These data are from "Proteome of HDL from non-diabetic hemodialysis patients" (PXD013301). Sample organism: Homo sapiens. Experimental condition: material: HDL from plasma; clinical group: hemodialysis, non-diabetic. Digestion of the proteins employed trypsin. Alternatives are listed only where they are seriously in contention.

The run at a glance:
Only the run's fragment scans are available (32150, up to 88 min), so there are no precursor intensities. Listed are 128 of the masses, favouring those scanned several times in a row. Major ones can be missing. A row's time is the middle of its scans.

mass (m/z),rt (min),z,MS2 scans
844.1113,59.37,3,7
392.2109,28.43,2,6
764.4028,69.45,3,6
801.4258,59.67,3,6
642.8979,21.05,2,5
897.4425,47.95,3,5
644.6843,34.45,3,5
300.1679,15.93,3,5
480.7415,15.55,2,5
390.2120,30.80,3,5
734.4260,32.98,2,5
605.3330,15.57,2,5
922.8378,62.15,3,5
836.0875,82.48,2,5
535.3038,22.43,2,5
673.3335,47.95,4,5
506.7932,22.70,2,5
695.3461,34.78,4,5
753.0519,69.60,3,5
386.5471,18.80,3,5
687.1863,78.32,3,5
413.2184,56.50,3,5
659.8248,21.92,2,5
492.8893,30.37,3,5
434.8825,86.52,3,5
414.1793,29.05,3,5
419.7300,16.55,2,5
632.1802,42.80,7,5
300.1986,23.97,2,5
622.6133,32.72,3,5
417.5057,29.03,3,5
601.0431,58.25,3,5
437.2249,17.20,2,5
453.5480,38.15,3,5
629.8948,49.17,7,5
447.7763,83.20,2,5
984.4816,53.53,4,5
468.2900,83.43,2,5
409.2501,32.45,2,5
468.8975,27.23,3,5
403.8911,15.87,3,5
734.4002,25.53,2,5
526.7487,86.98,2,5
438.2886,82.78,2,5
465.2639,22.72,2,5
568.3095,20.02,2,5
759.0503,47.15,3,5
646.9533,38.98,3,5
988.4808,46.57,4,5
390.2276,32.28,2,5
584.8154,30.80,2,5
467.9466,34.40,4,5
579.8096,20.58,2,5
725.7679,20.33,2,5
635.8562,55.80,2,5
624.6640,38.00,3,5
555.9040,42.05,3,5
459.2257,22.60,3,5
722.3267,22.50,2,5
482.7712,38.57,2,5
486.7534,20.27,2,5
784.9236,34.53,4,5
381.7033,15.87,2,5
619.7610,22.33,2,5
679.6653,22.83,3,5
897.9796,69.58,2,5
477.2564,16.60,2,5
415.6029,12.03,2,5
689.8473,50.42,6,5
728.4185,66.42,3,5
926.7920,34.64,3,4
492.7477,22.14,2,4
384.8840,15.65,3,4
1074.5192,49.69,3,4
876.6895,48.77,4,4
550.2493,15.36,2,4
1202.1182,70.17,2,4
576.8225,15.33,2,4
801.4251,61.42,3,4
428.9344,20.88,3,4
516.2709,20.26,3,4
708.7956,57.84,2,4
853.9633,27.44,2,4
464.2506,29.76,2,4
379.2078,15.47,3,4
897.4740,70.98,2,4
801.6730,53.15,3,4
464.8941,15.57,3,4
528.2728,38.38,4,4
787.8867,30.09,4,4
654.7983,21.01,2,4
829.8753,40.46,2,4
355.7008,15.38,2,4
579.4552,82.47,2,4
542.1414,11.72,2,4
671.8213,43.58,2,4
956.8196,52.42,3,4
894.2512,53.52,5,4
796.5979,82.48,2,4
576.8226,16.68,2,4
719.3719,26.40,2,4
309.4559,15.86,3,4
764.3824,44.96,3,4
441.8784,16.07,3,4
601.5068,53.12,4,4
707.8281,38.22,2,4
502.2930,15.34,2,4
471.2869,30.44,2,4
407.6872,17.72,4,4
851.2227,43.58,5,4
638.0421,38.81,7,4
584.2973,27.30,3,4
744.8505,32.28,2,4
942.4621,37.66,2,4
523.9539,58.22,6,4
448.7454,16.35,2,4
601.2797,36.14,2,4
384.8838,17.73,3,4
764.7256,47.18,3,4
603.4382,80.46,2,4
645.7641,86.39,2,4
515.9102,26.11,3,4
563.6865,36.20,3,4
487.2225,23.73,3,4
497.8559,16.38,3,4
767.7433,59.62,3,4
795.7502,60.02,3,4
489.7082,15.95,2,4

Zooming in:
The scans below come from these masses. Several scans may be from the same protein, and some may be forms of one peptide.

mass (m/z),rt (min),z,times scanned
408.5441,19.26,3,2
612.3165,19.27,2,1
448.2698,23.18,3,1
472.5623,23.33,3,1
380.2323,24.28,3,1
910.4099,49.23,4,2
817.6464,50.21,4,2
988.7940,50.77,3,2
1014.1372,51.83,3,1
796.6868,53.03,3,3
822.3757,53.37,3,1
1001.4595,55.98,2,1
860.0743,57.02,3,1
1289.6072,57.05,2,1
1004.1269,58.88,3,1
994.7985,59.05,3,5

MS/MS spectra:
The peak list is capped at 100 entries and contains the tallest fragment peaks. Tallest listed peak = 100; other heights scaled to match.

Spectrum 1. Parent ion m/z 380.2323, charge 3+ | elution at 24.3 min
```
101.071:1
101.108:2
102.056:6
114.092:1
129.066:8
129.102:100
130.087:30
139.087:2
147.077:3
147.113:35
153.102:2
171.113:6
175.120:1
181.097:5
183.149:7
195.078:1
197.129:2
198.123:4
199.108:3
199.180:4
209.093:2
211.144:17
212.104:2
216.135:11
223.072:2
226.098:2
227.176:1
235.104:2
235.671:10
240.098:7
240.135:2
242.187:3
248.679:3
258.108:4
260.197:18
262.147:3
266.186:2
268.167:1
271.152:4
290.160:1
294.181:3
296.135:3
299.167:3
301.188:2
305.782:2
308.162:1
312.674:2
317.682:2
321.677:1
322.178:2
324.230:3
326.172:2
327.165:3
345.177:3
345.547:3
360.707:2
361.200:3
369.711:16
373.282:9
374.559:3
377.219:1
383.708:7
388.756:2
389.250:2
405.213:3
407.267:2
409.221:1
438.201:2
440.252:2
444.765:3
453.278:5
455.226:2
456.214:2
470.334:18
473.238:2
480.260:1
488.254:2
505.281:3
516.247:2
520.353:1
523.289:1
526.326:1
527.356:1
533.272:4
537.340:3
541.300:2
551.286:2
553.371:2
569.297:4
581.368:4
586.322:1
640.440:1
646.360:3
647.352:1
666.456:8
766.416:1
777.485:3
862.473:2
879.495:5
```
Peak assignments:
147.113 y1
260.197 y2
373.282 y3
470.334 y4
235.671 y4²⁺
553.371 y5
666.456 y6
526.326 y9²⁺
216.135 b2
345.177 b3
473.238 b4
586.322 b5
766.416 b7
383.708 b7²⁺
879.495 b8
440.252 b8²⁺
129.102 y1-H2O
130.087 y1-NH3
242.187 y2-H2O
777.485 y7-NH3
388.756 y7-H2O²⁺
389.250 y7-NH3²⁺
453.278 y8-H2O²⁺
198.123 b2-H2O
199.108 b2-NH3
327.165 b3-H2O
455.226 b4-H2O
456.214 b4-NH3
569.297 b5-NH3
862.473 b8-NH3
374.559 precursor-NH3³⁺
153.102 internal T(-h2o)P-CO
181.097 internal T(-h2o)P
183.149 internal PL-CO
197.129 internal LT(-h2o)
199.180 internal LI-CO
211.144 internal PL
227.176 internal LI
240.098 internal EQ-H2O
258.108 internal EQ
294.181 internal LT(-h2o)P
324.230 internal PLI
407.267 internal LT(-h2o)PL
101.071 imm. Q
101.108 imm. K
102.056 imm. E
Best candidate: SKEQLT(-h2o)PLIK
Confidence: good, 90%
Source protein: Apolipoprotein A-II (APOA2, P02652)

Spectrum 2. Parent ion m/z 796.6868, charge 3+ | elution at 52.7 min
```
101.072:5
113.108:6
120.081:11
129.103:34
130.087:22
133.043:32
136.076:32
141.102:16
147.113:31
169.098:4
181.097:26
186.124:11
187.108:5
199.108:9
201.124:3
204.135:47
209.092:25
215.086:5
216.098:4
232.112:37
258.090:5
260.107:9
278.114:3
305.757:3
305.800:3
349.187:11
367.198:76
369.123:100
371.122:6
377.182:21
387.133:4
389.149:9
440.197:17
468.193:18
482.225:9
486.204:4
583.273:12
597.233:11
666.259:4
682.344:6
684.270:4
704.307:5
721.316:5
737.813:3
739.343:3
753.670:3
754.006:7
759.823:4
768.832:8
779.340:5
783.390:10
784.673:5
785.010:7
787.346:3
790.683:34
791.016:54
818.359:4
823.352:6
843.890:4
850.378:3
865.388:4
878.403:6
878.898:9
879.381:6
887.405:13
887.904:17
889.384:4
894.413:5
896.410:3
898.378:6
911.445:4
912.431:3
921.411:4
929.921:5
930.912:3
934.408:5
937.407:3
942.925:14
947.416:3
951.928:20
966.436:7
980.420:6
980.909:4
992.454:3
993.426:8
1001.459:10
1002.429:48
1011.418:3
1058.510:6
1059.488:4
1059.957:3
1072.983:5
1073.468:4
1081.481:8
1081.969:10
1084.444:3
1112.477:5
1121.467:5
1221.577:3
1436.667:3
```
Peak assignments: none made
Best candidate: unknown

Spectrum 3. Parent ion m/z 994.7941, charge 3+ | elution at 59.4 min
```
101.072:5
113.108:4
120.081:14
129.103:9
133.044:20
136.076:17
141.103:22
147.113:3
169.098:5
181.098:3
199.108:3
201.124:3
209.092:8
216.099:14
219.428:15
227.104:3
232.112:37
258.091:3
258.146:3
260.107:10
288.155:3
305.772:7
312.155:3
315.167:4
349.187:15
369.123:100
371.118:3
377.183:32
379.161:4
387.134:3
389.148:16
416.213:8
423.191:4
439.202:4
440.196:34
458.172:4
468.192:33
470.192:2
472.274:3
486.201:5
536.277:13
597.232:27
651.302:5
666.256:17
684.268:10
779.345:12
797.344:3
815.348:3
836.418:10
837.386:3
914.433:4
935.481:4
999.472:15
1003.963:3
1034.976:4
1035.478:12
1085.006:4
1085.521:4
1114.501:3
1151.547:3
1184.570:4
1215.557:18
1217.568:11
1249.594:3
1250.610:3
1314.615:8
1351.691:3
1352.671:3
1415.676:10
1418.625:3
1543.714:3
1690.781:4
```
Peak assignments:
147.113 y1
423.191 y3
536.277 y4
651.302 y5
836.418 y7
999.472 y8
1114.501 y9
1215.557 y10
1314.615 y11
1415.676 y12
1543.714 y13
1690.781 y14
1034.976 y17²⁺
1184.570 y20²⁺
227.104 b2
387.134 b3
486.201 b4
815.348 b7
914.433 b8
1418.625 b24²⁺
129.103 y1-H2O
258.146 y2-H2O
472.274 y4-CH4SO
935.481 y8-CH4SO
837.386 y14-NH3²⁺
209.092 b2-H2O
369.123 b3-H2O
468.192 b4-H2O
597.232 b5-H2O
684.268 b6-H2O
797.344 b7-H2O
199.108 a2
201.124 internal SL
216.099 internal SQ
232.112 internal C(cam)V-CO
258.091 internal PC(cam)
260.107 internal C(cam)V
315.167 internal VSQ
349.187 internal YGK
377.183 internal FQT
379.161 internal SQY
389.148 internal C(cam)VE
101.072 imm. Q
120.081 imm. F
133.044 imm. C(cam)
136.076 imm. Y
Best candidate: EPC(cam)VESLVSQYFQTVTDYGKDLM(ox)EK
Confidence: firm, 99%
Source protein: Apolipoprotein A-II (APOA2, P02652)

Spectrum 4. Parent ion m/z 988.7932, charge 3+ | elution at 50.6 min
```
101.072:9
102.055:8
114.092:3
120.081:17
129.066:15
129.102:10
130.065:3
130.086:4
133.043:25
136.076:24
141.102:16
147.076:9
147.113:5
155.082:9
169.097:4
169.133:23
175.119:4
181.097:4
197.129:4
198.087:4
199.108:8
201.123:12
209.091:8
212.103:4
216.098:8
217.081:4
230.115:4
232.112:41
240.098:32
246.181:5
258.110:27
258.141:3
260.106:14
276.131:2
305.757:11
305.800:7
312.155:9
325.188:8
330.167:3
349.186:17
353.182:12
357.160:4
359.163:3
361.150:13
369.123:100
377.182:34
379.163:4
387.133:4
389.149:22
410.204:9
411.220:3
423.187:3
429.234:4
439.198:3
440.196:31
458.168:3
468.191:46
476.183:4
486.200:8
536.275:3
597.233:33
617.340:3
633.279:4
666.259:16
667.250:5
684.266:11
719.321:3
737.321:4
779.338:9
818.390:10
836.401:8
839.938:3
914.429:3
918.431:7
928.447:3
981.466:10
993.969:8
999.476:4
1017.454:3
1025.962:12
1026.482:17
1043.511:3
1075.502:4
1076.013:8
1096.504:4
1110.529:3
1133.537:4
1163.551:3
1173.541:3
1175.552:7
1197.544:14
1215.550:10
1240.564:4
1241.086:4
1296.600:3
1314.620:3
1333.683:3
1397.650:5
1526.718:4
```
Peak assignments: none made
Best candidate: no reliable match

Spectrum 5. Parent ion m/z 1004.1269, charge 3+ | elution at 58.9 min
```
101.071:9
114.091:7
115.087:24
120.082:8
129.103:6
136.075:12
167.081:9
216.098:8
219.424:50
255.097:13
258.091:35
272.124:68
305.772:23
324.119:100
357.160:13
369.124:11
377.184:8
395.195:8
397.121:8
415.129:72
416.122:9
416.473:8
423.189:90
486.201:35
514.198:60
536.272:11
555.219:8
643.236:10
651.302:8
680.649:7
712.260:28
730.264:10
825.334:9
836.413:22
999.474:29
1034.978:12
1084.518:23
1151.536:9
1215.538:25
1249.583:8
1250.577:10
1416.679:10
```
Relative to scan 3, this peptide measures about 28.00 Da heavier. Recurring here: that scan's y3, y4, y5, y7, y8, y10 and y17²⁺. Shifted by that mass: that scan's b2 to 255.097, b3 to 415.129, b4 to 514.198.
Peak assignments:
423.189 y3
536.272 y4
651.302 y5
836.413 y7
999.474 y8
1215.538 y10
1034.978 y17²⁺
1084.518 y18²⁺
255.097 b2
415.129 b3
514.198 b4
643.236 b5
730.264 b6
129.103 y1-H2O
397.121 b3-H2O
712.260 b6-H2O
825.334 b7-H2O
486.201 a4
216.098 internal SQ
258.091 internal PC(cam)
357.160 internal PC(cam)V
101.071 imm. Q
120.082 imm. F
136.075 imm. Y
Best candidate: (fo)-EPC(cam)VESLVSQYFQTVTDYGKDLM(ox)EK
Confidence: good, 90%
Source protein: Apolipoprotein A-II (APOA2, P02652)

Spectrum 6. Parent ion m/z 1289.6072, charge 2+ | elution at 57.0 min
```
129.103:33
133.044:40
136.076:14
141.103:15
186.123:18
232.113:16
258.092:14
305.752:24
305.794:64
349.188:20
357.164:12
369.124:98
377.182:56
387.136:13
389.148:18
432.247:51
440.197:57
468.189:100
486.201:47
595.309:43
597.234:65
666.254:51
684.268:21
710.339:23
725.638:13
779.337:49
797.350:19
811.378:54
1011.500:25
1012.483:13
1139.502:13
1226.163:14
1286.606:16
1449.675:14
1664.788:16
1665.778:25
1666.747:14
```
Compared with scan 3, this peptide measures about 404.16 Da lighter. Recurring here: scan 3's b3 and b4. Moved by the same mass: scan 3's y7 to 432.247 (y4 here), y8 to 595.309 (y5 here), y9 to 710.339 (y6 here), y10 to 811.378 (y7 here), y12 to 1011.500 (y9 here).
Peak assignments:
432.247 y4
595.309 y5
710.339 y6
811.378 y7
1011.500 y9
1286.606 y11
1449.675 y12
1664.788 y14
387.136 b3
486.201 b4
369.124 b3-H2O
468.189 b4-H2O
597.234 b5-H2O
684.268 b6-H2O
797.350 b7-H2O
186.123 internal GK
258.092 internal PC(cam)
349.188 internal YGK
377.182 internal FQT
389.148 internal C(cam)VE
133.044 imm. C(cam)
136.076 imm. Y
1665.778 y14 iso1
Best candidate: EPC(cam)VESLVSQYFQTVTDYGKDL
Confidence: good, 90%
Source protein: Apolipoprotein A-II (APOA2, P02652)

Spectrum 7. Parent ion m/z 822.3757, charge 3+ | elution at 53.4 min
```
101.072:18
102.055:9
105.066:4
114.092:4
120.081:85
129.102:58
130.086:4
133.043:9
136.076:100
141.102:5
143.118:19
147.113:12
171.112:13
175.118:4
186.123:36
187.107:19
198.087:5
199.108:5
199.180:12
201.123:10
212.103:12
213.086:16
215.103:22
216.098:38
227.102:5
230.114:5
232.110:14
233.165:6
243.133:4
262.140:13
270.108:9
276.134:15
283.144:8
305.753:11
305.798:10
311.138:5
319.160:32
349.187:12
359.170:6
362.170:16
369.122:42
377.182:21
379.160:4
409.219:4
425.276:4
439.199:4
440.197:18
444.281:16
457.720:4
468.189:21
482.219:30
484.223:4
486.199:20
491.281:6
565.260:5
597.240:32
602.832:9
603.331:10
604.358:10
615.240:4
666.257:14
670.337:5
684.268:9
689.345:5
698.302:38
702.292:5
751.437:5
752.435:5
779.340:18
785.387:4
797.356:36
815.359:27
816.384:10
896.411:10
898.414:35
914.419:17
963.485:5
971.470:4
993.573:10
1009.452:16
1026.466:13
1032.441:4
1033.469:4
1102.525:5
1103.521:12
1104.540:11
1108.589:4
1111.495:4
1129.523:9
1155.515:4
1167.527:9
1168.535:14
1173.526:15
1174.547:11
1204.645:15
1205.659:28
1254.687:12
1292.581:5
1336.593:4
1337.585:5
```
Against scan 6, this peptide measures about 113.09 Da lighter. The peaks in common include scan 6's b4. Shifted by that mass: that scan's y4 to 319.160 (y3 here), y5 to 482.219 (y4 here), y6 to 597.240 (y5 here), y9 to 898.414 (y8 here), y11 to 1173.526 (y10 here).
Peak assignments:
262.140 y2
319.160 y3
482.219 y4
597.240 y5
698.302 y6
797.356 y7
898.414 y8
1026.466 y9
1173.526 y10
1336.593 y11
1168.535 y20²⁺
227.102 b2
486.199 b4
615.240 b5
815.359 b7
914.419 b8
1129.523 b10
1292.581 b11
779.340 y7-H2O
1009.452 y9-NH3
1155.515 y10-H2O
369.122 b3-H2O
468.189 b4-H2O
684.268 b6-H2O
896.411 b8-H2O
1111.495 b10-H2O
102.055 a1
199.108 a2
816.384 precursor-H2O³⁺
186.123 internal GK
187.107 internal VS
198.087 internal SQ-H2O
201.123 internal SL
212.103 internal QT-H2O
216.098 internal SQ
230.114 internal QT
276.134 internal FQ
283.144 internal YF-CO
311.138 internal YF
349.187 internal YGK
359.170 internal FQT-H2O
377.182 internal FQT
379.160 internal SQY
101.072 imm. Q
120.081 imm. F
133.043 imm. C(cam)
136.076 imm. Y
1337.585 y11 iso1
Best candidate: EPC(cam)VESLVSQYFQTVTDYGKD
Confidence: firm, 99%
Source protein: Apolipoprotein A-II (APOA2, P02652)

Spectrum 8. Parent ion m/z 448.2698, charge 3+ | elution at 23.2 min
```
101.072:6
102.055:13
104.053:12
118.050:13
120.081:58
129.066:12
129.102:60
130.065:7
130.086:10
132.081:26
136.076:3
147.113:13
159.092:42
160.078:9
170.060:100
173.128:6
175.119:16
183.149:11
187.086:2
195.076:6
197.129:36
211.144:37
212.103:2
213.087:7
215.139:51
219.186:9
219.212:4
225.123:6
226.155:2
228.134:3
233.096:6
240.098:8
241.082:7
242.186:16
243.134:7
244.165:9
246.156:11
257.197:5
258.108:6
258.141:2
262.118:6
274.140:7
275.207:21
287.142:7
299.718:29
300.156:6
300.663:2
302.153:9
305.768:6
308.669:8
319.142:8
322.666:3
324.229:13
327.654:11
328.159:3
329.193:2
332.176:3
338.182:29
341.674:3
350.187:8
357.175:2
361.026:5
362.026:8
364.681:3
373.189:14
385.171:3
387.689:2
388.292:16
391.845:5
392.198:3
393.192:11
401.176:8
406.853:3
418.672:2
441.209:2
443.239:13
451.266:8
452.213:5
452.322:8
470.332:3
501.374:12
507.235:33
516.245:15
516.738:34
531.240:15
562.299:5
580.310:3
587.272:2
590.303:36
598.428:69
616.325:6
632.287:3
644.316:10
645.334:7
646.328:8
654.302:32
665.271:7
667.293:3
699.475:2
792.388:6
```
Peak assignments:
147.113 y1
275.207 y2
388.292 y3
501.374 y4
598.428 y5
299.718 y5²⁺
699.475 y6
274.140 b2
531.240 b4
322.666 b5²⁺
373.189 b6²⁺
129.102 y1-H2O
130.086 y1-NH3
257.197 y2-H2O
385.171 b3-H2O
364.681 b6-NH3²⁺
101.072 imm. Q
102.055 imm. E
Best candidate: SK(cm)EQLTPLIKK
Confidence: fair, 70%
Other candidates: something unlisted (speculative, 30%)
Source protein: Apolipoprotein A-II (APOA2, P02652), if the peptide is right

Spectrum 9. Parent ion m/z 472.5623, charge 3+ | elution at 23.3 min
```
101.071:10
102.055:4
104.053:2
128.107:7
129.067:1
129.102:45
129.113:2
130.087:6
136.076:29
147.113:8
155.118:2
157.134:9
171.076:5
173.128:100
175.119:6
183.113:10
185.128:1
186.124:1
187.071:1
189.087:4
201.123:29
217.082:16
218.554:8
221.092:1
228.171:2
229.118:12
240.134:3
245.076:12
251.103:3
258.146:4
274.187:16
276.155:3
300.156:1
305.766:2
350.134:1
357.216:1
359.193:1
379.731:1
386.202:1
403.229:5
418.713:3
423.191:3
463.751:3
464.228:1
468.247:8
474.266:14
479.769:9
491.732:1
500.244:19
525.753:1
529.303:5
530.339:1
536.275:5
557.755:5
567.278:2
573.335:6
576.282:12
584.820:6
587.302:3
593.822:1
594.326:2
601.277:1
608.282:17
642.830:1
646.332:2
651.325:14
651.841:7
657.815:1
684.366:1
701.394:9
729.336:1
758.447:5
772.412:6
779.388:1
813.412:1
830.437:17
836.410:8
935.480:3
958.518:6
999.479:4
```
Against scan 3, this peptide measures about 1566.70 Da lighter. Shared peaks include scan 3's y1, y3, y4, y7 and y8.
Peak assignments:
147.113 y1
276.155 y2
423.191 y3
536.275 y4
836.410 y7
418.713 y7²⁺
999.479 y8
500.244 y8²⁺
557.755 y9²⁺
608.282 y10²⁺
657.815 y11²⁺
201.123 b2
129.102 y1-H2O
130.087 y1-NH3
258.146 y2-H2O
359.193 y3-CH4SO
587.302 y5-CH4SO
935.480 y8-CH4SO
468.247 y8-CH4SO²⁺
491.732 y8-NH3²⁺
576.282 y10-CH4SO²⁺
183.113 b2-H2O
173.128 a2
186.124 internal GK
189.087 internal TD-CO
217.082 internal TD
221.092 internal YG
229.118 internal DL
357.216 internal KDL
102.055 imm. E
104.053 imm. M
136.076 imm. Y
Best candidate: TVTDYGKDLM(ox)EK
Confidence: firm, 99%
Source protein: Apolipoprotein A-II (APOA2, P02652)

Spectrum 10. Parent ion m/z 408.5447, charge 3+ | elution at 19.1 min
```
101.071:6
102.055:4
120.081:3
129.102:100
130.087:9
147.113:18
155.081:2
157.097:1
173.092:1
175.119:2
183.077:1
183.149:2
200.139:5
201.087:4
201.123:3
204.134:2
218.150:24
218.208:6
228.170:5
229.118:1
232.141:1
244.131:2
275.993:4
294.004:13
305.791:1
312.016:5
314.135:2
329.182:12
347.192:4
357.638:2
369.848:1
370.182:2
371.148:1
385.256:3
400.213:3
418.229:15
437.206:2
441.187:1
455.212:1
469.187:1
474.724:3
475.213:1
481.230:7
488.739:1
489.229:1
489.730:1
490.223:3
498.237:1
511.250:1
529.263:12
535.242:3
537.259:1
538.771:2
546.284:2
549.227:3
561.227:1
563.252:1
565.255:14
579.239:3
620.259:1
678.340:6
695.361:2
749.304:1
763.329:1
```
Peak assignments:
147.113 y1
218.150 y2
347.192 y3
418.229 y4
546.284 y5
455.212 y8²⁺
228.170 b2
565.255 b5
678.340 b6
129.102 y1-H2O
130.087 y1-NH3
200.139 y2-H2O
201.123 y2-NH3
329.182 y3-H2O
529.263 y5-NH3
489.730 y9-H2O²⁺
490.223 y9-NH3²⁺
537.259 a5
101.071 imm. Q
102.055 imm. E
Best candidate: VKSPELQAEAK, carrying an aluminium ion in place of three protons (+23.958 Da) at an undetermined site
Confidence: good, 90%
Source protein: Apolipoprotein A-II (APOA2, P02652)

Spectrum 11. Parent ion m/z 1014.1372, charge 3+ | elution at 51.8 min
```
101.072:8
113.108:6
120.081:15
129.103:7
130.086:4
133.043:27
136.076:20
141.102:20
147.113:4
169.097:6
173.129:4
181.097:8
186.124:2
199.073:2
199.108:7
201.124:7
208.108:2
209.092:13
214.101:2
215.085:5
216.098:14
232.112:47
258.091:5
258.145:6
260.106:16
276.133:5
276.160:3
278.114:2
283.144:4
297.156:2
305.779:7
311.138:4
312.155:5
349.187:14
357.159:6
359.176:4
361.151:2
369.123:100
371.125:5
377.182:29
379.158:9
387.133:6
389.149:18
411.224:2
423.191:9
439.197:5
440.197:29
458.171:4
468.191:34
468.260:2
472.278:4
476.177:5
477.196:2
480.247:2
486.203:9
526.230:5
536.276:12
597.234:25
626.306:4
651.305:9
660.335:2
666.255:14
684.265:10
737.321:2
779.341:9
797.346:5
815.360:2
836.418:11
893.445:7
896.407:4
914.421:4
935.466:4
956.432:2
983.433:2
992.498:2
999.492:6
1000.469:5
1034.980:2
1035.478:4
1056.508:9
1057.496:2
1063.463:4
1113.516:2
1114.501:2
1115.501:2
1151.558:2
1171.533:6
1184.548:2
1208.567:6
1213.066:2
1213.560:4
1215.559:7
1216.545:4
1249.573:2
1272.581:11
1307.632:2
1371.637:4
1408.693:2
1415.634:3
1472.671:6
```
Peak assignments: none made
Best candidate: unidentified

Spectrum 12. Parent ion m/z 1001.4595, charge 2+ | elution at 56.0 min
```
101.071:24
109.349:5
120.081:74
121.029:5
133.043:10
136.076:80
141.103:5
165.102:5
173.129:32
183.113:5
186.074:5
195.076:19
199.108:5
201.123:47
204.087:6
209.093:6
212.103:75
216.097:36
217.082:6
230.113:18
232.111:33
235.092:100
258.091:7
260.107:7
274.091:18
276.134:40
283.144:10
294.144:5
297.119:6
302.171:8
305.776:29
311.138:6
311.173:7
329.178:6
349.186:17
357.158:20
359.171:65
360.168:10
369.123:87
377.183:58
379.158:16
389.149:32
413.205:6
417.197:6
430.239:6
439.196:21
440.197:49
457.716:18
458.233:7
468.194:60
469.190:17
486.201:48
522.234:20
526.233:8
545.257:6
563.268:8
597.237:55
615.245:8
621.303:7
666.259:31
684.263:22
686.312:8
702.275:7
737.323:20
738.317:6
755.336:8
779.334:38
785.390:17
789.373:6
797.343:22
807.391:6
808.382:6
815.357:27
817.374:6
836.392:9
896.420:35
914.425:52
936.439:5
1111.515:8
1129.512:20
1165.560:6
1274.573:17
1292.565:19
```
Against scan 7, this peptide measures about 463.20 Da lighter. Recurring here: that scan's b4, b5, b7, b8, b10 and b11. Moved by the same mass: scan 7's y9 to 563.268 (y5 here).
Peak assignments:
235.092 y2
563.268 y5
486.201 b4
615.245 b5
702.275 b6
815.357 b7
914.425 b8
1129.512 b10
1292.565 b11
217.082 y2-H2O
417.197 y4-H2O
545.257 y5-H2O
209.093 b2-H2O
369.123 b3-H2O
468.194 b4-H2O
597.237 b5-H2O
684.263 b6-H2O
797.343 b7-H2O
896.420 b8-H2O
1111.515 b10-H2O
1274.573 b11-H2O
199.108 a2
173.129 internal SL-CO
183.113 internal SL-H2O
201.123 internal SL
212.103 internal QT-H2O
216.097 internal SQ
230.113 internal QT
232.111 internal C(cam)V-CO
258.091 internal PC(cam)
260.107 internal C(cam)V
276.134 internal FQ
283.144 internal YF-CO
302.171 internal TVT
311.138 internal YF
357.158 internal PC(cam)V
359.171 internal FQT-H2O
377.183 internal FQT
379.158 internal SQY
389.149 internal C(cam)VE
439.196 internal QYF
686.312 internal PC(cam)VESL
101.071 imm. Q
120.081 imm. F
133.043 imm. C(cam)
136.076 imm. Y
Best candidate: EPC(cam)VESLVSQYFQTVTD
Confidence: firm, 99%
Source protein: Apolipoprotein A-II (APOA2, P02652)

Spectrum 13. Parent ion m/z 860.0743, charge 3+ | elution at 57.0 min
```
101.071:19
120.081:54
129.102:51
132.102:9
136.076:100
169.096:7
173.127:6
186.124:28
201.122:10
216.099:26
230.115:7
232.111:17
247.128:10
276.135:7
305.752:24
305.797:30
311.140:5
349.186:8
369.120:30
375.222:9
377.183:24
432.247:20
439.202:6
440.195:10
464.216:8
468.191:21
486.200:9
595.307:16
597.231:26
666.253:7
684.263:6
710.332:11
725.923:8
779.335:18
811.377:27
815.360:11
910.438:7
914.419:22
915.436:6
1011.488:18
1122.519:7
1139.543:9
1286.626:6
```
Same neutral mass as scan 6, at another charge and at about the same time. Recurring here: scan 6's b4, y4, y5, y6, y7, y9 and y11.
Peak assignments:
132.102 y1
247.128 y2
375.222 y3
432.247 y4
595.307 y5
710.332 y6
811.377 y7
910.438 y8
1011.488 y9
1139.543 y10
1286.626 y11
486.200 b4
815.360 b7
914.419 b8
1122.519 y10-NH3
369.120 b3-H2O
468.191 b4-H2O
597.231 b5-H2O
684.263 b6-H2O
173.127 internal SL-CO
186.124 internal GK
201.122 internal SL
216.099 internal SQ
276.135 internal FQ
311.140 internal YF
349.186 internal YGK
377.183 internal FQT
464.216 internal DYGK
101.071 imm. Q
120.081 imm. F
136.076 imm. Y
Best candidate: EPC(cam)VESLVSQYFQTVTDYGKDL
Confidence: firm, 99%
Source protein: Apolipoprotein A-II (APOA2, P02652)

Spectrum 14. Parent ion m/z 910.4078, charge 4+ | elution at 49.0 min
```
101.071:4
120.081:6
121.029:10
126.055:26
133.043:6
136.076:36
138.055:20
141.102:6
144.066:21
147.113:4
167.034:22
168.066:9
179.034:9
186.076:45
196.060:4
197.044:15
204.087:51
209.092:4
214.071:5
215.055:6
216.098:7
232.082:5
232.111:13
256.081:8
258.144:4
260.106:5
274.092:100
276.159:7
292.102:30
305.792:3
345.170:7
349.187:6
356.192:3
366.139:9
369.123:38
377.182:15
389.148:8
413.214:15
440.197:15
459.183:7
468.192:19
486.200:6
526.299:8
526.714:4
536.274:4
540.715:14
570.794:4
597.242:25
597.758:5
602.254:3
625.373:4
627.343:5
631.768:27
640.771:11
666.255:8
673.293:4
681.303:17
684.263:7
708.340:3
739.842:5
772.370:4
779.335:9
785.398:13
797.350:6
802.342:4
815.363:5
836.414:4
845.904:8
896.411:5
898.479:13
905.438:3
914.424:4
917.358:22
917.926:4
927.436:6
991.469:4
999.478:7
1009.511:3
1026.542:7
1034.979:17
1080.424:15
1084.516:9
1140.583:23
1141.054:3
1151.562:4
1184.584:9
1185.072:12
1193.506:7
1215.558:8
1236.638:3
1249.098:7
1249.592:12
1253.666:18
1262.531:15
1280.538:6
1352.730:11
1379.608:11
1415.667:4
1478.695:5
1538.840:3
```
Peak assignments: none made
Best candidate: not identified

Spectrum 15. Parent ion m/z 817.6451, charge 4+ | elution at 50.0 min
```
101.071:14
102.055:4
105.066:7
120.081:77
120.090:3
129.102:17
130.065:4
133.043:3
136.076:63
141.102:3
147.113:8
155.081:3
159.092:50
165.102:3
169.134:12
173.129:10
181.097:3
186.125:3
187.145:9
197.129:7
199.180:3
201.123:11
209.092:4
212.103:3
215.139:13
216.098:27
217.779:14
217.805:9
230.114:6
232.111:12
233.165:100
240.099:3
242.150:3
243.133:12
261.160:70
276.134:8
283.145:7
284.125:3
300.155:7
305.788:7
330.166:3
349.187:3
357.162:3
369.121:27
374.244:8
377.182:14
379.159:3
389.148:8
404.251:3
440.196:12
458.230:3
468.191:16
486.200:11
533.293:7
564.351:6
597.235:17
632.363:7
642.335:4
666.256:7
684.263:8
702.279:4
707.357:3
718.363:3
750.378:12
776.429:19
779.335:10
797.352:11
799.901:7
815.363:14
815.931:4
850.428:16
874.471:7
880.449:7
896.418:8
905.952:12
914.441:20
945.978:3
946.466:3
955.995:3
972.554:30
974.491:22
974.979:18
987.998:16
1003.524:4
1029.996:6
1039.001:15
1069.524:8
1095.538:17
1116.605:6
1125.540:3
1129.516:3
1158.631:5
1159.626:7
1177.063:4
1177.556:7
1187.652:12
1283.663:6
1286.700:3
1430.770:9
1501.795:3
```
Peak assignments:
147.113 y1
1177.556 y19²⁺
1283.663 y21²⁺
486.200 b4
702.279 b6
815.363 b7
914.441 b8
1129.516 b10
129.102 y1-H2O
905.952 y15-H2O²⁺
1125.540 y18-NH3²⁺
209.092 b2-H2O
369.121 b3-H2O
468.191 b4-H2O
597.235 b5-H2O
684.263 b6-H2O
797.352 b7-H2O
896.418 b8-H2O
102.055 a1
330.166 internal ESL
349.187 internal YGK
357.162 internal PC(cam)V
377.182 internal FQT
379.159 internal SQY
389.148 internal C(cam)VE
101.071 imm. Q
120.081 imm. F
133.043 imm. C(cam)
136.076 imm. Y
Best candidate: EPC(cam)VESLVSQYFQTVTDYGKDLM(ox)EK(cm)VK
Confidence: speculative, 20%
Other candidates: EPC(cam)VESLVSQYFQTVTDYGK(cm)DLM(ox)EKVK (speculative, 15%); something unlisted (fair, 65%)
Same sequence; the site is what is uncertain.
Source protein: Apolipoprotein A-II (APOA2, P02652), if the peptide is right

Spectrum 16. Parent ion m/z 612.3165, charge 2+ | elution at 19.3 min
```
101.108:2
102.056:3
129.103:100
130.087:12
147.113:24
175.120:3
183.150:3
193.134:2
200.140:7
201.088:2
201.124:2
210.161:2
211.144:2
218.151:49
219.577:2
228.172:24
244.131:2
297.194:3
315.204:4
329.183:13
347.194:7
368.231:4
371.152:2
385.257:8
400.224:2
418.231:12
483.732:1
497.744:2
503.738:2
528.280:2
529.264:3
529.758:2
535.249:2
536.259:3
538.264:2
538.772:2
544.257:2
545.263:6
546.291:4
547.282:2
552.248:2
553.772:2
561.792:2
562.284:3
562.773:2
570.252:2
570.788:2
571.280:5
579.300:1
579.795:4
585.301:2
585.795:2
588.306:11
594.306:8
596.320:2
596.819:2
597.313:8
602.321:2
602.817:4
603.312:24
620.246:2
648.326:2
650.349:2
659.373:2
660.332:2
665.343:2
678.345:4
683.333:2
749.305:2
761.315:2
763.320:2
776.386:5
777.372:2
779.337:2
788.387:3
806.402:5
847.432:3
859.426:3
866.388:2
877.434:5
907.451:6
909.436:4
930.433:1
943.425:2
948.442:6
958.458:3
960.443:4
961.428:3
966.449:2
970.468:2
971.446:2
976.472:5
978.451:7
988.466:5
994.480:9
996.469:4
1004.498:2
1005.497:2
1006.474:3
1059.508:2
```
The same neutral mass as scan 10, at another charge and at about the same time. Shared peaks include scan 10's b2, b6, y1, y2, y3, y4 and y5.
Peak assignments:
147.113 y1
218.151 y2
347.194 y3
418.231 y4
546.291 y5
659.373 y6
909.436 y8
996.469 y9
228.172 b2
315.204 b3
678.345 b6
806.402 b7
877.434 b8
1006.474 b9
129.103 y1-H2O
130.087 y1-NH3
200.140 y2-H2O
201.124 y2-NH3
329.183 y3-H2O
400.224 y4-H2O
528.280 y5-H2O
529.264 y5-NH3
978.451 y9-H2O
553.772 y10-H2O²⁺
210.161 b2-H2O
211.144 b2-NH3
297.194 b3-H2O
660.332 b6-H2O
788.387 b7-H2O
859.426 b8-H2O
988.466 b9-H2O
1059.508 b10-H2O
650.349 a6
603.312 precursor-H2O²⁺
201.088 internal AE
101.108 imm. K
102.056 imm. E
Best candidate: VKSPELQAEAK with an aluminium ion in place of three protons (+23.958 Da); the site is not settled
Confidence: good, 90%
Source protein: Apolipoprotein A-II (APOA2, P02652)

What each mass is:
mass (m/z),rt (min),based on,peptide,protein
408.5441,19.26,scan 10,VKSPELQAEAK with an aluminium ion in place of three protons (+23.958 Da); the site is not settled,APOA2
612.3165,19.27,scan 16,"VKSPELQAEAK plus an aluminium ion in place of three protons (+23.958 Da), site not determined",APOA2
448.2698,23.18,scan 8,SK(cm)EQLTPLIKK (uncertain),"APOA2, if the peptide is right"
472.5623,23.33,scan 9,TVTDYGKDLM(ox)EK,APOA2
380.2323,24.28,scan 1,SKEQLT(-h2o)PLIK,APOA2
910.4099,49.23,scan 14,unlabelled,-
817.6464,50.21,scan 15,EPC(cam)VESLVSQYFQTVTDYGKDLM(ox)EK(cm)VK (only a guess),"APOA2, if the peptide is right"
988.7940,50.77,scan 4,unlabelled,-
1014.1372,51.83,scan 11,unlabelled,-
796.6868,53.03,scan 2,unlabelled,-
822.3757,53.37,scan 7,EPC(cam)VESLVSQYFQTVTDYGKD,APOA2
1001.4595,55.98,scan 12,EPC(cam)VESLVSQYFQTVTD,APOA2
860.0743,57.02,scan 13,EPC(cam)VESLVSQYFQTVTDYGKDL,APOA2
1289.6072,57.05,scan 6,EPC(cam)VESLVSQYFQTVTDYGKDL,APOA2
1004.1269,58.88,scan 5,(fo)-EPC(cam)VESLVSQYFQTVTDYGKDLM(ox)EK,APOA2
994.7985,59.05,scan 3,EPC(cam)VESLVSQYFQTVTDYGKDLM(ox)EK,APOA2

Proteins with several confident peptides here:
- Scans 1, 3, 5, 6, 7, 9, 10, 12, 13 and 16: 7 peptides of Apolipoprotein A-II (APOA2, P02652). These scans cover residues 27-62 and 68-77 of its 100 residues. Scans 8 and 15 may belong here too.